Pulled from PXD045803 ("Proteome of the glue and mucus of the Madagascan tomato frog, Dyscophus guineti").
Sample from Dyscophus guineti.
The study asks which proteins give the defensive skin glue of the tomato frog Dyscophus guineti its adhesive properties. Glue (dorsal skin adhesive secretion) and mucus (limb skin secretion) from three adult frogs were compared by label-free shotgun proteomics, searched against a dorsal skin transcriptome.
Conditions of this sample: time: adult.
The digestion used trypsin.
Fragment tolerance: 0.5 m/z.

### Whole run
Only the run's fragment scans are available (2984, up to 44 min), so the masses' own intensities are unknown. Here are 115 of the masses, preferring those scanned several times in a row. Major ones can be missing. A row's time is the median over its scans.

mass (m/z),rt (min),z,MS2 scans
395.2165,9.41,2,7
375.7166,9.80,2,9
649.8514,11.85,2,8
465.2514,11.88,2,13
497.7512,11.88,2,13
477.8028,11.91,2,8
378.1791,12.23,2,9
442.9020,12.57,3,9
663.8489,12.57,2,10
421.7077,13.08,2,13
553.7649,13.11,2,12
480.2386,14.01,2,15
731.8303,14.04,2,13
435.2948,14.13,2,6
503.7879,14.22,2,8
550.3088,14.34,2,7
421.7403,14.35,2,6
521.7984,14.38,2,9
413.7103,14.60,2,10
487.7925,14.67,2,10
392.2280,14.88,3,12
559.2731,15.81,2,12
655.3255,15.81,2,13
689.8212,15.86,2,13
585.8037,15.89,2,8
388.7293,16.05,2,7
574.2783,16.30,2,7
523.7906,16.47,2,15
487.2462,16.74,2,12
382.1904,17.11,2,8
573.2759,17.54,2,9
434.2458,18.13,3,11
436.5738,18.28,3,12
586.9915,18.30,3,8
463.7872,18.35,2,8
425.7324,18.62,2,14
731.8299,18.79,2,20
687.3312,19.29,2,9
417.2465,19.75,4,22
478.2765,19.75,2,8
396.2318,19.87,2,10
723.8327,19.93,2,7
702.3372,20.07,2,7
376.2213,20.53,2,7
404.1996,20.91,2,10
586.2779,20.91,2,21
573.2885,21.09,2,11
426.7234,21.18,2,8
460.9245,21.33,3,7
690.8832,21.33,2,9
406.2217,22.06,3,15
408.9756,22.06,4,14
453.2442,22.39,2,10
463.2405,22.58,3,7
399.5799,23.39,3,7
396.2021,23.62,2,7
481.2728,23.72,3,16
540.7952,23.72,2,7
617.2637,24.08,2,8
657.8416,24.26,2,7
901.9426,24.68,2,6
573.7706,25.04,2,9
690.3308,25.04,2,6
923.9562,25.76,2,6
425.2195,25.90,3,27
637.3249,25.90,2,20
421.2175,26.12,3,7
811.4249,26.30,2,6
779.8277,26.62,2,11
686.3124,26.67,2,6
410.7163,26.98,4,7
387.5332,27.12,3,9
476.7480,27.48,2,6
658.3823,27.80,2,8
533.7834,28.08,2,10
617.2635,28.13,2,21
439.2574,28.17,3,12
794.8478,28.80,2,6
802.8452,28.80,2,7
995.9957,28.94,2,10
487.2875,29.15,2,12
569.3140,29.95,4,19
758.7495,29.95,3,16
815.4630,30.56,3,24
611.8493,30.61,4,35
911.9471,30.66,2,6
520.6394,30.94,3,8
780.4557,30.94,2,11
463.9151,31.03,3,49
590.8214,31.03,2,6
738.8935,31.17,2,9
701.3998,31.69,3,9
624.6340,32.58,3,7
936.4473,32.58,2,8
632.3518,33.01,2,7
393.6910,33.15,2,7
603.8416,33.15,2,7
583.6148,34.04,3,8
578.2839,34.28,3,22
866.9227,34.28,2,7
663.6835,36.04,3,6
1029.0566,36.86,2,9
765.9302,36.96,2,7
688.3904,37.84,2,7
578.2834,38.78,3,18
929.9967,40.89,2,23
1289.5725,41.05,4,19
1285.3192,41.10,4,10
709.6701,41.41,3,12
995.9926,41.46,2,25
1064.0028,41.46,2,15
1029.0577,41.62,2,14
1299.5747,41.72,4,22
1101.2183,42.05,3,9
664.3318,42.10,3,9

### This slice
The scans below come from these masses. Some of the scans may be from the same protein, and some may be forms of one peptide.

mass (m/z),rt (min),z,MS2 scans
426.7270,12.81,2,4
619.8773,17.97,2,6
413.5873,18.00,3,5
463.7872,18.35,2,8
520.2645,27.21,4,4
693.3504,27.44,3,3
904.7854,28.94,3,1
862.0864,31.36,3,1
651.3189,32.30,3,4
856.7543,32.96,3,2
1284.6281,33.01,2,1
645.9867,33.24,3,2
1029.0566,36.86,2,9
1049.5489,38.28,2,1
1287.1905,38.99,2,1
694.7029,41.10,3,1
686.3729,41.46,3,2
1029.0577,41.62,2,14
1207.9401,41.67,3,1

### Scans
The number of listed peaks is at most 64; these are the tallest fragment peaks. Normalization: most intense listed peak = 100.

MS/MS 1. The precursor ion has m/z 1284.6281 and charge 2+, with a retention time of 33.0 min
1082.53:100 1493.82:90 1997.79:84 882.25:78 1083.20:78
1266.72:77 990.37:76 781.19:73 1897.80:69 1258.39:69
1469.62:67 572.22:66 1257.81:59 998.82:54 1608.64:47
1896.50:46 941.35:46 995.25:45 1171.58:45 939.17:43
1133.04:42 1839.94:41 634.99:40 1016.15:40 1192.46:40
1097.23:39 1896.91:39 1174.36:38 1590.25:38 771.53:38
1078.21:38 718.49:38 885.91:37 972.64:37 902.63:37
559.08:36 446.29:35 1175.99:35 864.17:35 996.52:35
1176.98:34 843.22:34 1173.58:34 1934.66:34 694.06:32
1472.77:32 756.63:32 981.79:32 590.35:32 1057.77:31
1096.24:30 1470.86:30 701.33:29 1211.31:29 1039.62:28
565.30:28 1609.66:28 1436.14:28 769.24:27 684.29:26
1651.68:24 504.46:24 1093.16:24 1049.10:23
Peak identities: 694.06 (y6), 781.19 (y7), 882.25 (y8), 995.25 (y9), 1082.53 (y10), 1493.82 (y14), 1608.64 (y15), 998.82 (y19++), 572.22 (b5), 1039.62 (y20-H2O++), 1096.24 (y21-H2O++), 1609.66 (y15 M+1)
Putative IDs:
1) MEVLVTGTEDNTPVSITSSQANFK, probable, 90%
From: PRIT domain-containing protein (A0AAU7BBB6, Dyscophus guineti)

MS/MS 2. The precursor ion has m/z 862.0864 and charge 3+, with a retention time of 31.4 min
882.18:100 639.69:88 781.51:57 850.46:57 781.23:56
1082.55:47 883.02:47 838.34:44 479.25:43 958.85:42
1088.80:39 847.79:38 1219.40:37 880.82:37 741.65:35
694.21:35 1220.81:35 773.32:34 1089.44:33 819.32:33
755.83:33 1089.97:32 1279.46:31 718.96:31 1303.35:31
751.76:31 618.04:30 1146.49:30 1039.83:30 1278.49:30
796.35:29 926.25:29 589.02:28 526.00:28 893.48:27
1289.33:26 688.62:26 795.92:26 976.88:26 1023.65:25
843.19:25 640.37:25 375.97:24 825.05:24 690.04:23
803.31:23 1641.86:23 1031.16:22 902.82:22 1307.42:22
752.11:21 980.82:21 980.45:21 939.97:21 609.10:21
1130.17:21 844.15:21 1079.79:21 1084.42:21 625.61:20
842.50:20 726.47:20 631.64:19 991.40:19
Relative to scan 1, the neutral mass is about 16.00 Da heavier. Recurring here: that scan's y6, y7, y8 and y10.
Peak identities: 479.25 (y4), 694.21 (y6), 781.51 (y7), 882.18 (y8), 1082.55 (y10), 1278.49 (y12), 639.69 (y12++), 375.97 (b3), 751.76 (b14++), 902.82 (b17++), 1088.80 (b21++), 843.19 (b16-H2O++), 893.48 (b17-H2O++), 980.45 (b19-H2O++), 1219.40 (y23++ or b23++), 883.02 (y8 M+1)
Putative IDs:
1) M(+15.99)EVLVTGTEDNTPVSITSSQANFK, probable, 90%
From: PRIT domain-containing protein (A0AAU7BBB6, Dyscophus guineti)

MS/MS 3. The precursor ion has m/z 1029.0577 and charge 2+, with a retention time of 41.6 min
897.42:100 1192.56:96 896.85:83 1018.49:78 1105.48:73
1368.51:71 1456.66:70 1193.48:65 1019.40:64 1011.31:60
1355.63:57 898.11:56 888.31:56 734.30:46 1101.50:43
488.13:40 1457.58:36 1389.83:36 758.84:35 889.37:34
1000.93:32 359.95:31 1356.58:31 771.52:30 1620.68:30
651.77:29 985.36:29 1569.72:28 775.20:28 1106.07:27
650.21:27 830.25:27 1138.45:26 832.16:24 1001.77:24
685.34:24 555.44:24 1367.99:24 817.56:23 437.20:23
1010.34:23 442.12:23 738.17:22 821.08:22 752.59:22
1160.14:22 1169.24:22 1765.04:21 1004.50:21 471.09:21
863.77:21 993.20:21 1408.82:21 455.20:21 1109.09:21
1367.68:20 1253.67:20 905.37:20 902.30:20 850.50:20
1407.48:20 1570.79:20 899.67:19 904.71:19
Peak identities: 437.20 (y3), 650.21 (y5), 850.50 (y7), 1018.49 (y9), 1105.48 (y10), 1192.56 (y11), 1355.63 (y12), 1456.66 (y13), 1569.72 (y14), 488.13 (b4), 1620.68 (b15), 471.09 (b4-NH3), 685.34 (b6-NH3), 1019.40 (y9 M+1), 1193.48 (y11 M+1), 1356.58 (y12 M+1), 1457.58 (y13 M+1), 1570.79 (y14 M+1)
Putative IDs:
1) QFIVITYSSPATVNVYVR, confident, 99%
From: PRIT domain-containing protein (A0AAU7BBB6, Dyscophus guineti)

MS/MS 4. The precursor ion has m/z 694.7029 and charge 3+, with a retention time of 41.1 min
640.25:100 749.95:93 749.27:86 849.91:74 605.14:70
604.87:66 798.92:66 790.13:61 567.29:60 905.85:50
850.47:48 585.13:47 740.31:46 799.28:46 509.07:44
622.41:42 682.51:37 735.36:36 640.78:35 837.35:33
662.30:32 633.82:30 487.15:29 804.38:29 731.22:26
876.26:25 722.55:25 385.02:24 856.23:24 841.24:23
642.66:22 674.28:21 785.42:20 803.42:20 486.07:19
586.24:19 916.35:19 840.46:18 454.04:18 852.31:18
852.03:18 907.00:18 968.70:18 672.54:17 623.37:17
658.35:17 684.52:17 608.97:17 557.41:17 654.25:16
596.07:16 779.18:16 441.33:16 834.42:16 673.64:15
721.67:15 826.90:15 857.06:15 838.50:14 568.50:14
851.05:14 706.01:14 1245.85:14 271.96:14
Peak identities: 509.07 (y4), 622.41 (y5), 735.36 (y6), 605.14 (y10++), 640.25 (y11++), 706.01 (y12++), 749.27 (y13++), 798.92 (y14++), 849.91 (y15++), 905.85 (y16++), 271.96 (b3), 385.02 (b4), 585.13 (b6), 803.42 (b8), 674.28 (b13++), 731.22 (b14++), 968.70 (b18++), 840.46 (y15-H2O++), 567.29 (b6-H2O), 654.25 (b7-H2O), 852.03 (b16-H2O++), 486.07 (b5 or b10++), 586.24 (b6 M+1), 623.37 (y5 M+1)
Putative IDs:
1) GDVITVSMAPFQTILFQSK, confident, 99%
From: PRIT domain-containing protein (A0AAU7BBB6, Dyscophus guineti)

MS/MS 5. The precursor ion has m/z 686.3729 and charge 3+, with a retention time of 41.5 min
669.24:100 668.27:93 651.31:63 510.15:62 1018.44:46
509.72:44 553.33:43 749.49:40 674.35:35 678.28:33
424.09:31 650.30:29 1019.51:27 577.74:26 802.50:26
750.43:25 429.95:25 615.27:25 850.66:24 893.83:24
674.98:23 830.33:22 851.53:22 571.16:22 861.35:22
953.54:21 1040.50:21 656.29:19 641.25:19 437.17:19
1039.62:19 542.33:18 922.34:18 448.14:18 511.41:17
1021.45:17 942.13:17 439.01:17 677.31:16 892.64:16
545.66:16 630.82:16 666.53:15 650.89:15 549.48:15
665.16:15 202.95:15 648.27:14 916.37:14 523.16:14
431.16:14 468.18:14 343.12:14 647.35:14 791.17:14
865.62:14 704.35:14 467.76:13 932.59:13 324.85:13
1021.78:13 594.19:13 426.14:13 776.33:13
Same neutral mass as scan 3, in a different charge state and at about the same time. Recurring here: scan 3's y3, y5, y7 and y9.
Peak identities: 437.17 (y3), 650.30 (y5), 749.49 (y6), 850.66 (y7), 1018.44 (y9), 510.15 (y9++), 553.33 (y10++), 678.28 (y12++), 865.62 (b7), 1039.62 (b9), 704.35 (b13++), 892.64 (b16++), 942.13 (b17++), 1019.51 (y9 M+1)
Putative IDs:
1) QFIVITYSSPATVNVYVR, probable, 90%
From: PRIT domain-containing protein (A0AAU7BBB6, Dyscophus guineti)

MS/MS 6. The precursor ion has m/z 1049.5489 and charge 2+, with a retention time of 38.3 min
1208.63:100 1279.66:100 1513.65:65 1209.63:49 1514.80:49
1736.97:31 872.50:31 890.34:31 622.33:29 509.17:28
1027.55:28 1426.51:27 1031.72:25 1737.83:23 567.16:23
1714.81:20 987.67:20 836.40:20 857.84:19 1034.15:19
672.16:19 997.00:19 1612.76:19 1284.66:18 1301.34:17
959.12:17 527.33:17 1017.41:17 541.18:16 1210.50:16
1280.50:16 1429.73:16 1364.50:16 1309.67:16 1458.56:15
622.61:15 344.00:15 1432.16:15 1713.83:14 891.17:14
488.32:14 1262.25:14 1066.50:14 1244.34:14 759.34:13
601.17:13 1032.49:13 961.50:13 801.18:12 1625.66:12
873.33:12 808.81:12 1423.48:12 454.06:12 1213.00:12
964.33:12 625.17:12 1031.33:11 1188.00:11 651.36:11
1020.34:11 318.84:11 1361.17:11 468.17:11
Peak identities: 509.17 (y4), 622.33 (y5), 836.40 (y7), 964.33 (y8), 1208.63 (y10), 1279.66 (y11), 1513.65 (y13), 1612.76 (y14), 1713.83 (y15), 672.16 (b7), 890.34 (b9), 1736.97 (b16), 468.17 (b5-H2O), 567.16 (b6-H2O), 1458.56 (b14-H2O), 891.17 (b9 M+1), 1209.63 (y10 M+1), 1280.50 (y11 M+1), 1514.80 (y13 M+1), 1737.83 (b16 M+1)
Putative IDs:
1) GDVITVSM(+15.99)APFQTILFQSK, confident, 99%
From: PRIT domain-containing protein (A0AAU7BBB6, Dyscophus guineti)

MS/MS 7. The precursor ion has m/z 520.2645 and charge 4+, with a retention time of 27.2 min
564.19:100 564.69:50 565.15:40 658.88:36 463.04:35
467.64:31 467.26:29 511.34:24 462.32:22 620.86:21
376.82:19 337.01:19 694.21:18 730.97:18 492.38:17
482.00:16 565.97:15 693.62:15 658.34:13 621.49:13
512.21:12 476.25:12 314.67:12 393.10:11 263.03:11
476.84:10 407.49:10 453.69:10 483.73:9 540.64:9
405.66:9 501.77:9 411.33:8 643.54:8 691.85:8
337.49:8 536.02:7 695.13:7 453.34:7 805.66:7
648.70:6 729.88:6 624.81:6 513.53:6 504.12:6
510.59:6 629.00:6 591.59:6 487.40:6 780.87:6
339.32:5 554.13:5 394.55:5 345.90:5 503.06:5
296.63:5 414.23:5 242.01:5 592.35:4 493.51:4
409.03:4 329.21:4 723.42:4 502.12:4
Peak identities: none
Putative IDs: unknown

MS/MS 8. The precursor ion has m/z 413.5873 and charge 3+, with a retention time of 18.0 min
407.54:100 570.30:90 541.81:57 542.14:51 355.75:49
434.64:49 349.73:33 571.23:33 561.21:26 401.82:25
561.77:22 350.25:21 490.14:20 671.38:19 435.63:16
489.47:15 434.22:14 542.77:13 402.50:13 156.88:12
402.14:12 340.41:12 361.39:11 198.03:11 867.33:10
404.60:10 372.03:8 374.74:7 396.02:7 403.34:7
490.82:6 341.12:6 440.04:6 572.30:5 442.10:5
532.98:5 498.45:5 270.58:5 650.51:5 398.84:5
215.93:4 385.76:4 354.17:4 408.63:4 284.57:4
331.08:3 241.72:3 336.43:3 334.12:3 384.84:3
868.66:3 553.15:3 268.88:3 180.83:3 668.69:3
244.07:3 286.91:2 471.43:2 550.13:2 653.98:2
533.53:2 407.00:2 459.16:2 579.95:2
Peak identities: 331.08 (y3), 459.16 (y4), 671.38 (y6), 385.76 (y7++), 867.33 (y8), 434.64 (y8++), 541.81 (y10++), 570.30 (y11++), 156.88 (b2), 372.03 (b4), 284.57 (b6++), 334.12 (b7++), 442.10 (y4-NH3), 561.21 (y11-H2O++), 215.93 (a3), 407.54 (parent-H2O+++)
Putative IDs:
1) VGSQPVVIKSPK, confident, 99%
From: PRIT domain-containing protein (A0AAU7BBB6, Dyscophus guineti)

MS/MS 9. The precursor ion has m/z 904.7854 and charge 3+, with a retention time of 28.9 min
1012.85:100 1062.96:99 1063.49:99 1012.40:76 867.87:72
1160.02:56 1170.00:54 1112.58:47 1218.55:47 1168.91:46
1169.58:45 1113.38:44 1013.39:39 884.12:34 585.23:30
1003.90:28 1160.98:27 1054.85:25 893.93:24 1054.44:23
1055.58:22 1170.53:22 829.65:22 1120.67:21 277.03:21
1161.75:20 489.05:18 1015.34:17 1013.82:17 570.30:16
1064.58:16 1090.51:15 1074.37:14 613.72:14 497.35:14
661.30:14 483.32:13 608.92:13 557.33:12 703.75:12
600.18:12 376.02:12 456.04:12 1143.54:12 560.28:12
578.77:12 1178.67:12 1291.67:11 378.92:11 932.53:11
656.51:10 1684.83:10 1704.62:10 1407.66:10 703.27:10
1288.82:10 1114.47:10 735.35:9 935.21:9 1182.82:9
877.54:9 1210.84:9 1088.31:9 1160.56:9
Peak identities: 735.35 (y6), 703.75 (y13++), 656.51 (y18+++), 1012.85 (y19++), 1062.96 (y20++), 1112.58 (y21++), 1168.91 (y22++), 1218.55 (y23++), 277.03 (b2), 376.02 (b3), 570.30 (b5-H2O), 1684.83 (b16-H2O), 560.28 (a5), 661.30 (a6), 489.05 (b4 or b9++), 1210.84 (y11 or b23-H2O++)
Putative IDs:
1) M(+15.99)EVLVTGTEDNTPVSITSSQANFKK, probable, 90%
From: PRIT domain-containing protein (A0AAU7BBB6, Dyscophus guineti)

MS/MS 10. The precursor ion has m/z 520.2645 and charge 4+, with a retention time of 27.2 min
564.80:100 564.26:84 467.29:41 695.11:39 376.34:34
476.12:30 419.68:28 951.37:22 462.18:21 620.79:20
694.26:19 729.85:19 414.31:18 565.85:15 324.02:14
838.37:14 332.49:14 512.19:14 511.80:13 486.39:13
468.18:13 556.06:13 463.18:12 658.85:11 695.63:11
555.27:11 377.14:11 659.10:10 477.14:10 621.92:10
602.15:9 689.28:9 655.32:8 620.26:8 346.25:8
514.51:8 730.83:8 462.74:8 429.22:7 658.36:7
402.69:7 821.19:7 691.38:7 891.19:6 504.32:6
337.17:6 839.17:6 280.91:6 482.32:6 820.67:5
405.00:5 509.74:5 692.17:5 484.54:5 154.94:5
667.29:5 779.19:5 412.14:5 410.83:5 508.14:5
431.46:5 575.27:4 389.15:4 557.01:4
Peak identities: 564.26 (y10++), 620.79 (y11++), 414.31 (y11+++), 694.26 (y12++), 729.85 (y13++), 620.26 (b6), 691.38 (b7), 346.25 (b7++), 838.37 (b8), 419.68 (b8++), 951.37 (b9), 476.12 (b9++), 695.63 (b13++), 467.29 (b9-H2O++), 555.27 (y5-H2O or y10-H2O++), 839.17 (b8 M+1)
Putative IDs:
1) GKDFATAFLPNNNN(+0.98)NKPSK, unlikely, 25%
2) GKDFATAFLPNNNNN(+0.98)KPSK, unlikely, 15%
3) GKDFATAFLPNN(+0.98)NNNKPSK, unlikely, 15%
4) GKDFATAFLPN(+0.98)NNNNKPSK, unlikely, 15%
Localization is not certain.
From: PRIT domain-containing protein (A0AAU7BBB6, Dyscophus guineti), if the peptide is right

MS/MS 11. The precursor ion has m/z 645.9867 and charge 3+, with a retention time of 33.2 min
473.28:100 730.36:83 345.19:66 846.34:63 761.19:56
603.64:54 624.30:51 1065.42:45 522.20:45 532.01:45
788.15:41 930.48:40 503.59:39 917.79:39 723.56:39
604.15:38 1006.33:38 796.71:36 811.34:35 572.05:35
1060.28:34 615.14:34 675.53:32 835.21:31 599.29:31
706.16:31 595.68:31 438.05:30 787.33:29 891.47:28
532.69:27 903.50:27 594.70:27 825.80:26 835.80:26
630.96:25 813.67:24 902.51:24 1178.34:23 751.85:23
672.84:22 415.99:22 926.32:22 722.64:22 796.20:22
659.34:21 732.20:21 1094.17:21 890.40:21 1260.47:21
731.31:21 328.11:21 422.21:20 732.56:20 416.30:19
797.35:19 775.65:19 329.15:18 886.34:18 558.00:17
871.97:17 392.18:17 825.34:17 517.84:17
Peak identities: 345.19 (y3), 416.30 (y4), 473.28 (y5), 730.36 (y8), 422.21 (y9++), 930.48 (y10), 624.30 (y12++), 1006.33 (b9), 503.59 (b9++), 603.64 (b11++), 732.20 (b14++), 796.71 (b16++), 328.11 (y3-NH3), 594.70 (b11-H2O++), 751.85 (b15-H2O++), 787.33 (b16-H2O++), 886.34 (b18-H2O++), 731.31 (y8 M+1)
Putative IDs:
1) GMKPGMSWMSIGSLGAPTK, confident, 99%
From: PRIT domain-containing protein (A0AAU7BBB6, Dyscophus guineti)

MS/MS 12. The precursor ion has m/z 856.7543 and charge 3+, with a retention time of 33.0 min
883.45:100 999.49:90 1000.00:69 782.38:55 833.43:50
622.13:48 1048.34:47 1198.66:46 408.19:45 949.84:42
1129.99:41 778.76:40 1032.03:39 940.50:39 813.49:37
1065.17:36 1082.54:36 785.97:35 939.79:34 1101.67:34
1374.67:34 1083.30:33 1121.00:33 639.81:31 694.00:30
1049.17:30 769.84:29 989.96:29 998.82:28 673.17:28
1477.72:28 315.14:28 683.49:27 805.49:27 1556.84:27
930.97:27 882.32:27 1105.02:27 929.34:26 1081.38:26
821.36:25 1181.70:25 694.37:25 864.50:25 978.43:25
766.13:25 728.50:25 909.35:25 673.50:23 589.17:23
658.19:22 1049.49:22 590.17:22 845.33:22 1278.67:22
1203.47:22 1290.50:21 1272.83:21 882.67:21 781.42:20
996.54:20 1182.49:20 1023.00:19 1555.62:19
The same neutral mass as scan 1, in a different charge state and at about the same time. Recurring here: that scan's y6, y7, y8, y10 and y19++.
Peak identities: 408.19 (y3), 694.37 (y6), 781.42 (y7), 882.32 (y8), 1082.54 (y10), 1181.70 (y11), 1278.67 (y12), 639.81 (y12++), 998.82 (y19++), 1048.34 (y20++), 1105.02 (y21++), 673.17 (b6), 1290.50 (b12), 1081.38 (b21++), 978.43 (y9-NH3), 989.96 (y19-H2O++), 813.49 (b8-H2O), 1555.62 (b15-H2O)
Putative IDs:
1) MEVLVTGTEDNTPVSITSSQANFK, probable, 90%
From: PRIT domain-containing protein (A0AAU7BBB6, Dyscophus guineti)

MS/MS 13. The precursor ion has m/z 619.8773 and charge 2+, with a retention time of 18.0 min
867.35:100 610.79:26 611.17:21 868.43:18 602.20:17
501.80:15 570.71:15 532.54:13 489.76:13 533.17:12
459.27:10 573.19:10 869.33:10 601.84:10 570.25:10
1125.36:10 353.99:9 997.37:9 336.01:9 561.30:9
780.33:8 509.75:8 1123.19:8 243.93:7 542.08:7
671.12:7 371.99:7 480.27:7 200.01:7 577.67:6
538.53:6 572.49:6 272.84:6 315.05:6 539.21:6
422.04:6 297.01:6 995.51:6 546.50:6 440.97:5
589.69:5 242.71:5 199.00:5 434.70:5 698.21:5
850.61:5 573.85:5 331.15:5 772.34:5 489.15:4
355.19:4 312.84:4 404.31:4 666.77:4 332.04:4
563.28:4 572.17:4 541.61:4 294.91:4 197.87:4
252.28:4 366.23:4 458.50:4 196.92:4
Same neutral mass as scan 8, in a different charge state and at about the same time. Recurring here: that scan's b4, y3, y4, y8 and y11++.
Peak identities: 331.15 (y3), 459.27 (y4), 572.17 (y5), 336.01 (y6++), 867.35 (y8), 570.71 (y11++), 371.99 (b4), 780.33 (b8), 561.30 (y11-H2O++), 353.99 (b4-H2O), 610.79 (parent-H2O++), 868.43 (y8 M+1)
Putative IDs:
1) VGSQPVVIKSPK, confident, 99%
From: PRIT domain-containing protein (A0AAU7BBB6, Dyscophus guineti)

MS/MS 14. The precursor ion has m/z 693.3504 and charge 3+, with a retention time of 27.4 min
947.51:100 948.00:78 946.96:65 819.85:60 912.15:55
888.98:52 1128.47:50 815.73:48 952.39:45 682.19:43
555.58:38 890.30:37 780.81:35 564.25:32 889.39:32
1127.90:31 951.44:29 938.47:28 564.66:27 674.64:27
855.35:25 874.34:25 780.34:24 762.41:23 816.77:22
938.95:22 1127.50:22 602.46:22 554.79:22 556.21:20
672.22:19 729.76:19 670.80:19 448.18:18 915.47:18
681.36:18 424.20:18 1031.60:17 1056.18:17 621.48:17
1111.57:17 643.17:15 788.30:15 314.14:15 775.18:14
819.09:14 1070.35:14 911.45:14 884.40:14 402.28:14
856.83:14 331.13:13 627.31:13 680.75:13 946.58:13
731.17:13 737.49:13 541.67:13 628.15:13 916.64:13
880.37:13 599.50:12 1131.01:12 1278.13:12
Peak identities: 331.13 (y3), 915.47 (y8), 1127.50 (y10), 564.25 (y10++), 729.76 (y13++), 780.81 (y14++), 815.73 (y15++), 889.39 (y16++), 946.96 (y17++), 674.64 (y18+++), 448.18 (b4), 951.44 (b9), 874.34 (b16++), 314.14 (y3-NH3), 916.64 (y8 M+1)
Putative IDs:
1) GKDFATAFLPN(+0.98)NNNNKPSK, possible, 40%
2) GKDFATAFLPNNNN(+0.98)NKPSK, unlikely, 15%
3) GKDFATAFLPNN(+0.98)NNNKPSK, unlikely, 10%
4) GKDFATAFLPNNN(+0.98)NNKPSK, unlikely, 10%
Localization is not certain.
From: PRIT domain-containing protein (A0AAU7BBB6, Dyscophus guineti), if the peptide is right

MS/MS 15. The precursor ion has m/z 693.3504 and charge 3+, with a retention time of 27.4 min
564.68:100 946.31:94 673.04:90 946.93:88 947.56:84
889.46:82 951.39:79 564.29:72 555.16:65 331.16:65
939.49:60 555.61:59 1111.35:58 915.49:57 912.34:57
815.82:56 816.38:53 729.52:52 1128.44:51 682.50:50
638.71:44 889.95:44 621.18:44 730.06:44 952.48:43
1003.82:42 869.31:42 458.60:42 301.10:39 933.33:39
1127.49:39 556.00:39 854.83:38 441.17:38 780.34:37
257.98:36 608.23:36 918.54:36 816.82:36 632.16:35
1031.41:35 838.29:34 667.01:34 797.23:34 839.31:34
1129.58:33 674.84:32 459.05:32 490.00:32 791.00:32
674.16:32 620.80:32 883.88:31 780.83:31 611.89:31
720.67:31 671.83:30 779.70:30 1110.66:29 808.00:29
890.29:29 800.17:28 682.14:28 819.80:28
Peak identities: 331.16 (y3), 915.49 (y8), 1127.49 (y10), 564.68 (y10++), 621.18 (y11++), 730.06 (y13++), 780.34 (y14++), 815.82 (y15++), 889.46 (y16++), 946.93 (y17++), 301.10 (b3), 838.29 (b8), 951.39 (b9), 952.48 (b9 M+1)
Putative IDs:
1) GKDFATAFLPN(+0.98)NNNNKPSK, possible, 40%
2) GKDFATAFLPNNNNN(+0.98)KPSK, unlikely, 30%
3) GKDFATAFLPNNNN(+0.98)NKPSK, unlikely, 15%
4) GKDFATAFLPNNN(+0.98)NNKPSK, unlikely, 10%
Localization is not certain.
From: PRIT domain-containing protein (A0AAU7BBB6, Dyscophus guineti)

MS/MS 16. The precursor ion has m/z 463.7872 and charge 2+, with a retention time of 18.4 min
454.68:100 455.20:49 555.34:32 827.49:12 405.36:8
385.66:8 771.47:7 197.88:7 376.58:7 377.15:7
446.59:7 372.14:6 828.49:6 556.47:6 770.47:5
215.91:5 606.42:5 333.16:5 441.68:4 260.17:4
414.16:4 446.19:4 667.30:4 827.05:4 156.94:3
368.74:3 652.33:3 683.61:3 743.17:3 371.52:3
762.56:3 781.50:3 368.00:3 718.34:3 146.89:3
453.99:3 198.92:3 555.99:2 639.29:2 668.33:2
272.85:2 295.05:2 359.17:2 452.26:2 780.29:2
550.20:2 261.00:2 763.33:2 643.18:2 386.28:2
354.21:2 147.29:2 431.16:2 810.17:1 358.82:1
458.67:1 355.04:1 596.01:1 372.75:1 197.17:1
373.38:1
Against scan 13, this peptide measures about 312.18 Da lighter. The peaks in common include that scan's b4. Moved by the same mass: scan 13's y5 to 260.17 (y2 here), y8 to 555.34 (y5 here).
Peak identities: 260.17 (y2), 359.17 (y3), 555.34 (y5), 770.47 (y7), 385.66 (y7++), 827.49 (y8), 372.14 (b4), 667.30 (b7), 405.36 (y8-H2O++), 452.26 (b5-NH3), 454.68 (parent-H2O++), 828.49 (y8 M+1)
Putative IDs:
1) VGSQPVVIK, confident, 99%
From: PRIT domain-containing protein (A0AAU7BBB6, Dyscophus guineti)

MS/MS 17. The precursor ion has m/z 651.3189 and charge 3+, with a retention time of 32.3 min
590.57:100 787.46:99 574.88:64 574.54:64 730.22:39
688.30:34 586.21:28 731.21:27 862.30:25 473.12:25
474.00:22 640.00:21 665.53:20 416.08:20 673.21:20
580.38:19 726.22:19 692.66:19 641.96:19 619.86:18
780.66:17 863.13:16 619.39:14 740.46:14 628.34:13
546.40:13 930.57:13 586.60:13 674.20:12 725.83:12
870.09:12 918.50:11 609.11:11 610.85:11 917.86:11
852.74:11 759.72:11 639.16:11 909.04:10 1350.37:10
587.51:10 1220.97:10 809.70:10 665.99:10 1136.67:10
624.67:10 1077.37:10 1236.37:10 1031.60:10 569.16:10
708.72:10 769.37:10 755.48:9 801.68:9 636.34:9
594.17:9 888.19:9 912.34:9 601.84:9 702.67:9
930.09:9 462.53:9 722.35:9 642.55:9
Peak identities: 416.08 (y4), 473.12 (y5), 586.21 (y6), 673.21 (y7), 730.22 (y8), 1077.37 (y11), 740.46 (b14++), 852.74 (b17++), 569.16 (y6-NH3), 759.72 (b15-H2O++)
Putative IDs:
1) GMKPGMSWM(+15.99)SIGSLGAPTK, possible, 45%
2) GM(+15.99)KPGMSWMSIGSLGAPTK, unlikely, 25%
3) GMKPGM(+15.99)SWMSIGSLGAPTK, unlikely, 20%
Localization is not certain.
From: PRIT domain-containing protein (A0AAU7BBB6, Dyscophus guineti)

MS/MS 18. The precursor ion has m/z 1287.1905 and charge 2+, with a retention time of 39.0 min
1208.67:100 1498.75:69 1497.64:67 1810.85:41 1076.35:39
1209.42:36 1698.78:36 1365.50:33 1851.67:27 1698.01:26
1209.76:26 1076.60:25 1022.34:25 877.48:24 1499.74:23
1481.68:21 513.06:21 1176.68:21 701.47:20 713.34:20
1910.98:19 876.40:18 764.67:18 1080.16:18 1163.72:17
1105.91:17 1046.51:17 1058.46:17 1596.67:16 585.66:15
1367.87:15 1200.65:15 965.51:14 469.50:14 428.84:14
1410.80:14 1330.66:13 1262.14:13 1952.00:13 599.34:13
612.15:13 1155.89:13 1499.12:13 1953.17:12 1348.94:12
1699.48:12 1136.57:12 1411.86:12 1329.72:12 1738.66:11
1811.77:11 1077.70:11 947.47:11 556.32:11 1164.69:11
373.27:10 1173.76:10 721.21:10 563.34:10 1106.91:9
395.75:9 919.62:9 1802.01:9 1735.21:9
Peak identities: 1208.67 (y10), 1410.80 (y12), 1497.64 (y13), 1596.67 (y14), 1698.01 (y15), 1810.85 (y16), 876.40 (b8), 1076.35 (b10), 1163.72 (b11), 1365.50 (b13), 1952.00 (b18), 947.47 (y8-NH3), 1058.46 (b10-H2O), 1164.69 (b11 M+1), 1411.86 (y12 M+1), 1498.75 (y13 M+1), 1811.77 (y16 M+1), 1953.17 (b18 M+1)
Putative IDs:
1) TYVKGDVITVSMAPFQTILFQSK, probable, 90%
From: PRIT domain-containing protein (A0AAU7BBB6, Dyscophus guineti)

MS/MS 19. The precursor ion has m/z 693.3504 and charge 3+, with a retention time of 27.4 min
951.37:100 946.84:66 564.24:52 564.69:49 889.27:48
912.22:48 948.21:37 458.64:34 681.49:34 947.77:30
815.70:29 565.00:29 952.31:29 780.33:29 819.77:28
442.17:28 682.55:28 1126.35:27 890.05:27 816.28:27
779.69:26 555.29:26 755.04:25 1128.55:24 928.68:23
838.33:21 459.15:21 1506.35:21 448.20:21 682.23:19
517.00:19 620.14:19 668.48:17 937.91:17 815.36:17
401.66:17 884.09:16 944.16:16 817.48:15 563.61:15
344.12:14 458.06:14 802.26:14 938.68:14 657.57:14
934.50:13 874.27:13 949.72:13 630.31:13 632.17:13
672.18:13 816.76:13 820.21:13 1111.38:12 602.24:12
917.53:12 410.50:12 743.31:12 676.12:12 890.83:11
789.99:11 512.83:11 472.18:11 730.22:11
Peak identities: 459.15 (y4), 802.26 (y7), 401.66 (y7++), 458.64 (y8++), 564.24 (y10++), 730.22 (y13++), 780.33 (y14++), 816.28 (y15++), 889.27 (y16++), 946.84 (y17++), 448.20 (b4), 620.14 (b6), 838.33 (b8), 951.37 (b9), 442.17 (y4-NH3), 602.24 (b6-H2O), 555.29 (y5-H2O or y10-H2O++), 952.31 (b9 M+1)
Putative IDs:
1) GKDFATAFLPNNN(+0.98)NNKPSK, possible, 40%
2) GKDFATAFLPNNNNN(+0.98)KPSK, unlikely, 30%
3) GKDFATAFLPNNNN(+0.98)NKPSK, unlikely, 20%
4) GKDFATAFLPNN(+0.98)NNNKPSK, unlikely, 5%
Localization is not certain.
From: PRIT domain-containing protein (A0AAU7BBB6, Dyscophus guineti)

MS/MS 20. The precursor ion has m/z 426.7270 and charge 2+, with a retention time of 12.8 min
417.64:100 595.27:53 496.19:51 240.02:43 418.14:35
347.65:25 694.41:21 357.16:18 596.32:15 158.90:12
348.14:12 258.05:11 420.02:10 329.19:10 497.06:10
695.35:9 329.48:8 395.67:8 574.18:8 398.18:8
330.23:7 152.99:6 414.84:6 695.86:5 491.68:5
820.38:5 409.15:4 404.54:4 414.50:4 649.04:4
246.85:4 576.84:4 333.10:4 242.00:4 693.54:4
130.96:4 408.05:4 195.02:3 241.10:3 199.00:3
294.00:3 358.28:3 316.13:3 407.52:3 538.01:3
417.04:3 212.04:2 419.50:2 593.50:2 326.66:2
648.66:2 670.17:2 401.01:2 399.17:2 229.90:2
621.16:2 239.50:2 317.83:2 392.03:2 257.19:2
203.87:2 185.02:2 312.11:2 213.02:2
Peak identities: 333.10 (y3), 496.19 (y4), 595.27 (y5), 694.41 (y6), 347.65 (y6++), 398.18 (y7++), 158.90 (b2), 258.05 (b3), 357.16 (b4), 316.13 (y3-NH3), 240.02 (b3-H2O), 130.96 (a2), 329.19 (a4), 417.64 (parent-H2O++), 358.28 (b4 M+1), 497.06 (y4 M+1), 596.32 (y5 M+1), 695.35 (y6 M+1)
Putative IDs:
1) GTVVYEGK, confident, 99%
From: PRIT domain-containing protein (A0AAU7BBB6, Dyscophus guineti)

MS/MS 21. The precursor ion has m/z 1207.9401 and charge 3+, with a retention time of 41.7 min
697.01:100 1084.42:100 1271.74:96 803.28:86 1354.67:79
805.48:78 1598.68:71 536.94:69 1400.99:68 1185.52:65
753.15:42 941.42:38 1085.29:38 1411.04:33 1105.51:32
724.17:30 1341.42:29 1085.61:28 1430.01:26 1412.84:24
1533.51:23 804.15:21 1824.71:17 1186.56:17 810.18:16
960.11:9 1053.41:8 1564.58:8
Peak identities: 803.28 (y7), 1084.42 (y10), 1105.51 (y19++), 1341.42 (y23++), 941.42 (b10), 1598.68 (b15), 810.18 (b9-H2O), 1400.99 (b26-H2O++), 1185.52 (y11 or b12), 1430.01 (b27-H2O++ or b27-NH3++), 804.15 (y7 M+1), 1085.29 (y10 M+1)
Putative IDs:
1) GNSGDVAINLPFNLWGNEYYVITPALGPPNQYK, possible, 60%
From: PRIT domain-containing protein (A0AAU7BBB6, Dyscophus guineti), if the peptide is right

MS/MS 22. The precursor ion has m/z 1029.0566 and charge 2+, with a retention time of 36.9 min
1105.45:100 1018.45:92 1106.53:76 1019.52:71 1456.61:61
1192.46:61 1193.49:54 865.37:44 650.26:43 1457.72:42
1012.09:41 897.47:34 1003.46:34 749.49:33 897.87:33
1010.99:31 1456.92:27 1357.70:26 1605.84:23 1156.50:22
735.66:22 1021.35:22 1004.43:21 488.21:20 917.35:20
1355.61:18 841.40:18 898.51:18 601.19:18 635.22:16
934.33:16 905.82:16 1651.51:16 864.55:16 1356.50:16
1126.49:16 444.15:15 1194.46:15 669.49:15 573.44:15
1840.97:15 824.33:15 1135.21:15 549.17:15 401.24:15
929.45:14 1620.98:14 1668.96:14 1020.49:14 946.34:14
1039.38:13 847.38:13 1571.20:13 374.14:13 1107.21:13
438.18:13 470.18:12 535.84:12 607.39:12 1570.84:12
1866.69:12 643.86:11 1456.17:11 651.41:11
The same neutral mass as scan 5, in a different charge state, but 5 min earlier. The peaks in common include scan 5's b7, b9, y5, y6 and y9.
Peak identities: 650.26 (y5), 749.49 (y6), 1018.45 (y9), 1105.45 (y10), 1192.46 (y11), 1355.61 (y12), 1456.61 (y13), 488.21 (b4), 601.19 (b5), 865.37 (b7), 1039.38 (b9), 470.18 (b4-H2O), 847.38 (b7-H2O), 934.33 (b8-H2O), 1021.35 (b9-H2O), 651.41 (y5 M+1), 1019.52 (y9 M+1), 1106.53 (y10 M+1), 1193.49 (y11 M+1), 1356.50 (y12 M+1)
Putative IDs:
1) QFIVITYSSPATVNVYVR, confident, 99%
From: PRIT domain-containing protein (A0AAU7BBB6, Dyscophus guineti)

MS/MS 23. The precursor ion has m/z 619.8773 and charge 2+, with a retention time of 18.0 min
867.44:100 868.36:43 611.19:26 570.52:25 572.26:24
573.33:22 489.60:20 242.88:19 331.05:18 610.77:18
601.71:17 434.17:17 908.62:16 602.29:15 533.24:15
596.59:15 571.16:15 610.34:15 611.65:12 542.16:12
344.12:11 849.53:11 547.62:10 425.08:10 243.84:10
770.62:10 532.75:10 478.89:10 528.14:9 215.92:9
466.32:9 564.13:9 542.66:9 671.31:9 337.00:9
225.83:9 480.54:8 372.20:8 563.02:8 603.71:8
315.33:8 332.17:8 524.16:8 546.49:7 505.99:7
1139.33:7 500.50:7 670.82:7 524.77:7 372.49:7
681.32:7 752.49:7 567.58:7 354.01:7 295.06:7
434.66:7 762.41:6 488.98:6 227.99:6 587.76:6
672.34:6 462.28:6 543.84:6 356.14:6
Same precursor as scan 13 and at about the same time. Recurring here: that scan's b4, y3, y5, y8 and y11++.
Peak identities: 331.05 (y3), 572.26 (y5), 671.31 (y6), 770.62 (y7), 867.44 (y8), 434.17 (y8++), 570.52 (y11++), 372.20 (b4), 908.62 (b9), 849.53 (y8-H2O), 354.01 (b4-H2O), 762.41 (b8-H2O), 215.92 (a3), 344.12 (a4), 610.77 (parent-H2O++), 868.36 (y8 M+1)
Putative IDs:
1) VGSQPVVIKSPK, confident, 99%
From: PRIT domain-containing protein (A0AAU7BBB6, Dyscophus guineti)

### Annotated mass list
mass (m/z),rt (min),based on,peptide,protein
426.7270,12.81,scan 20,GTVVYEGK,PRIT domain-containing protein (A0AAU7BBB6)
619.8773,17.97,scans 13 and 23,VGSQPVVIKSPK,PRIT domain-containing protein (A0AAU7BBB6)
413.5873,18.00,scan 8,VGSQPVVIKSPK,PRIT domain-containing protein (A0AAU7BBB6)
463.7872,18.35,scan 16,VGSQPVVIK,PRIT domain-containing protein (A0AAU7BBB6)
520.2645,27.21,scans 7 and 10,GKDFATAFLPNNNN(+0.98)NKPSK (only a guess),"PRIT domain-containing protein (A0AAU7BBB6), if the peptide is right"
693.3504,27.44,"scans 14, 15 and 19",GKDFATAFLPN(+0.98)NNNNKPSK (only a guess),"PRIT domain-containing protein (A0AAU7BBB6), if the peptide is right"
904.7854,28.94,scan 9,M(+15.99)EVLVTGTEDNTPVSITSSQANFKK,PRIT domain-containing protein (A0AAU7BBB6)
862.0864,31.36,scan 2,M(+15.99)EVLVTGTEDNTPVSITSSQANFK,PRIT domain-containing protein (A0AAU7BBB6)
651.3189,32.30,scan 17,GMKPGMSWM(+15.99)SIGSLGAPTK (site uncertain),PRIT domain-containing protein (A0AAU7BBB6)
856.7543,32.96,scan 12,MEVLVTGTEDNTPVSITSSQANFK,PRIT domain-containing protein (A0AAU7BBB6)
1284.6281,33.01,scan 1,MEVLVTGTEDNTPVSITSSQANFK,PRIT domain-containing protein (A0AAU7BBB6)
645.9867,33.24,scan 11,GMKPGMSWMSIGSLGAPTK,PRIT domain-containing protein (A0AAU7BBB6)
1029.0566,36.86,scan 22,QFIVITYSSPATVNVYVR,PRIT domain-containing protein (A0AAU7BBB6)
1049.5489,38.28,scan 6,GDVITVSM(+15.99)APFQTILFQSK,PRIT domain-containing protein (A0AAU7BBB6)
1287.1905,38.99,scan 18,TYVKGDVITVSMAPFQTILFQSK,PRIT domain-containing protein (A0AAU7BBB6)
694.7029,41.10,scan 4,GDVITVSMAPFQTILFQSK,PRIT domain-containing protein (A0AAU7BBB6)
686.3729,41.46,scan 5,QFIVITYSSPATVNVYVR,PRIT domain-containing protein (A0AAU7BBB6)
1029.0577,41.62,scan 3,QFIVITYSSPATVNVYVR,PRIT domain-containing protein (A0AAU7BBB6)
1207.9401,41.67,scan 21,GNSGDVAINLPFNLWGNEYYVITPALGPPNQYK (uncertain),"PRIT domain-containing protein (A0AAU7BBB6), if the peptide is right"

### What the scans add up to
- Scans 1, 2, 3, 4, 5, 6, 8, 9, 11, 12, 13, 15, 16, 17, 18, 19, 20, 22 and 23: 10 peptides of PRIT domain-containing protein (A0AAU7BBB6, Dyscophus guineti). These scans cover residues 2630-2692, 2710-2721 and 2765-2813 of its 3243 residues. Scans 10, 14 and 21 may belong here too.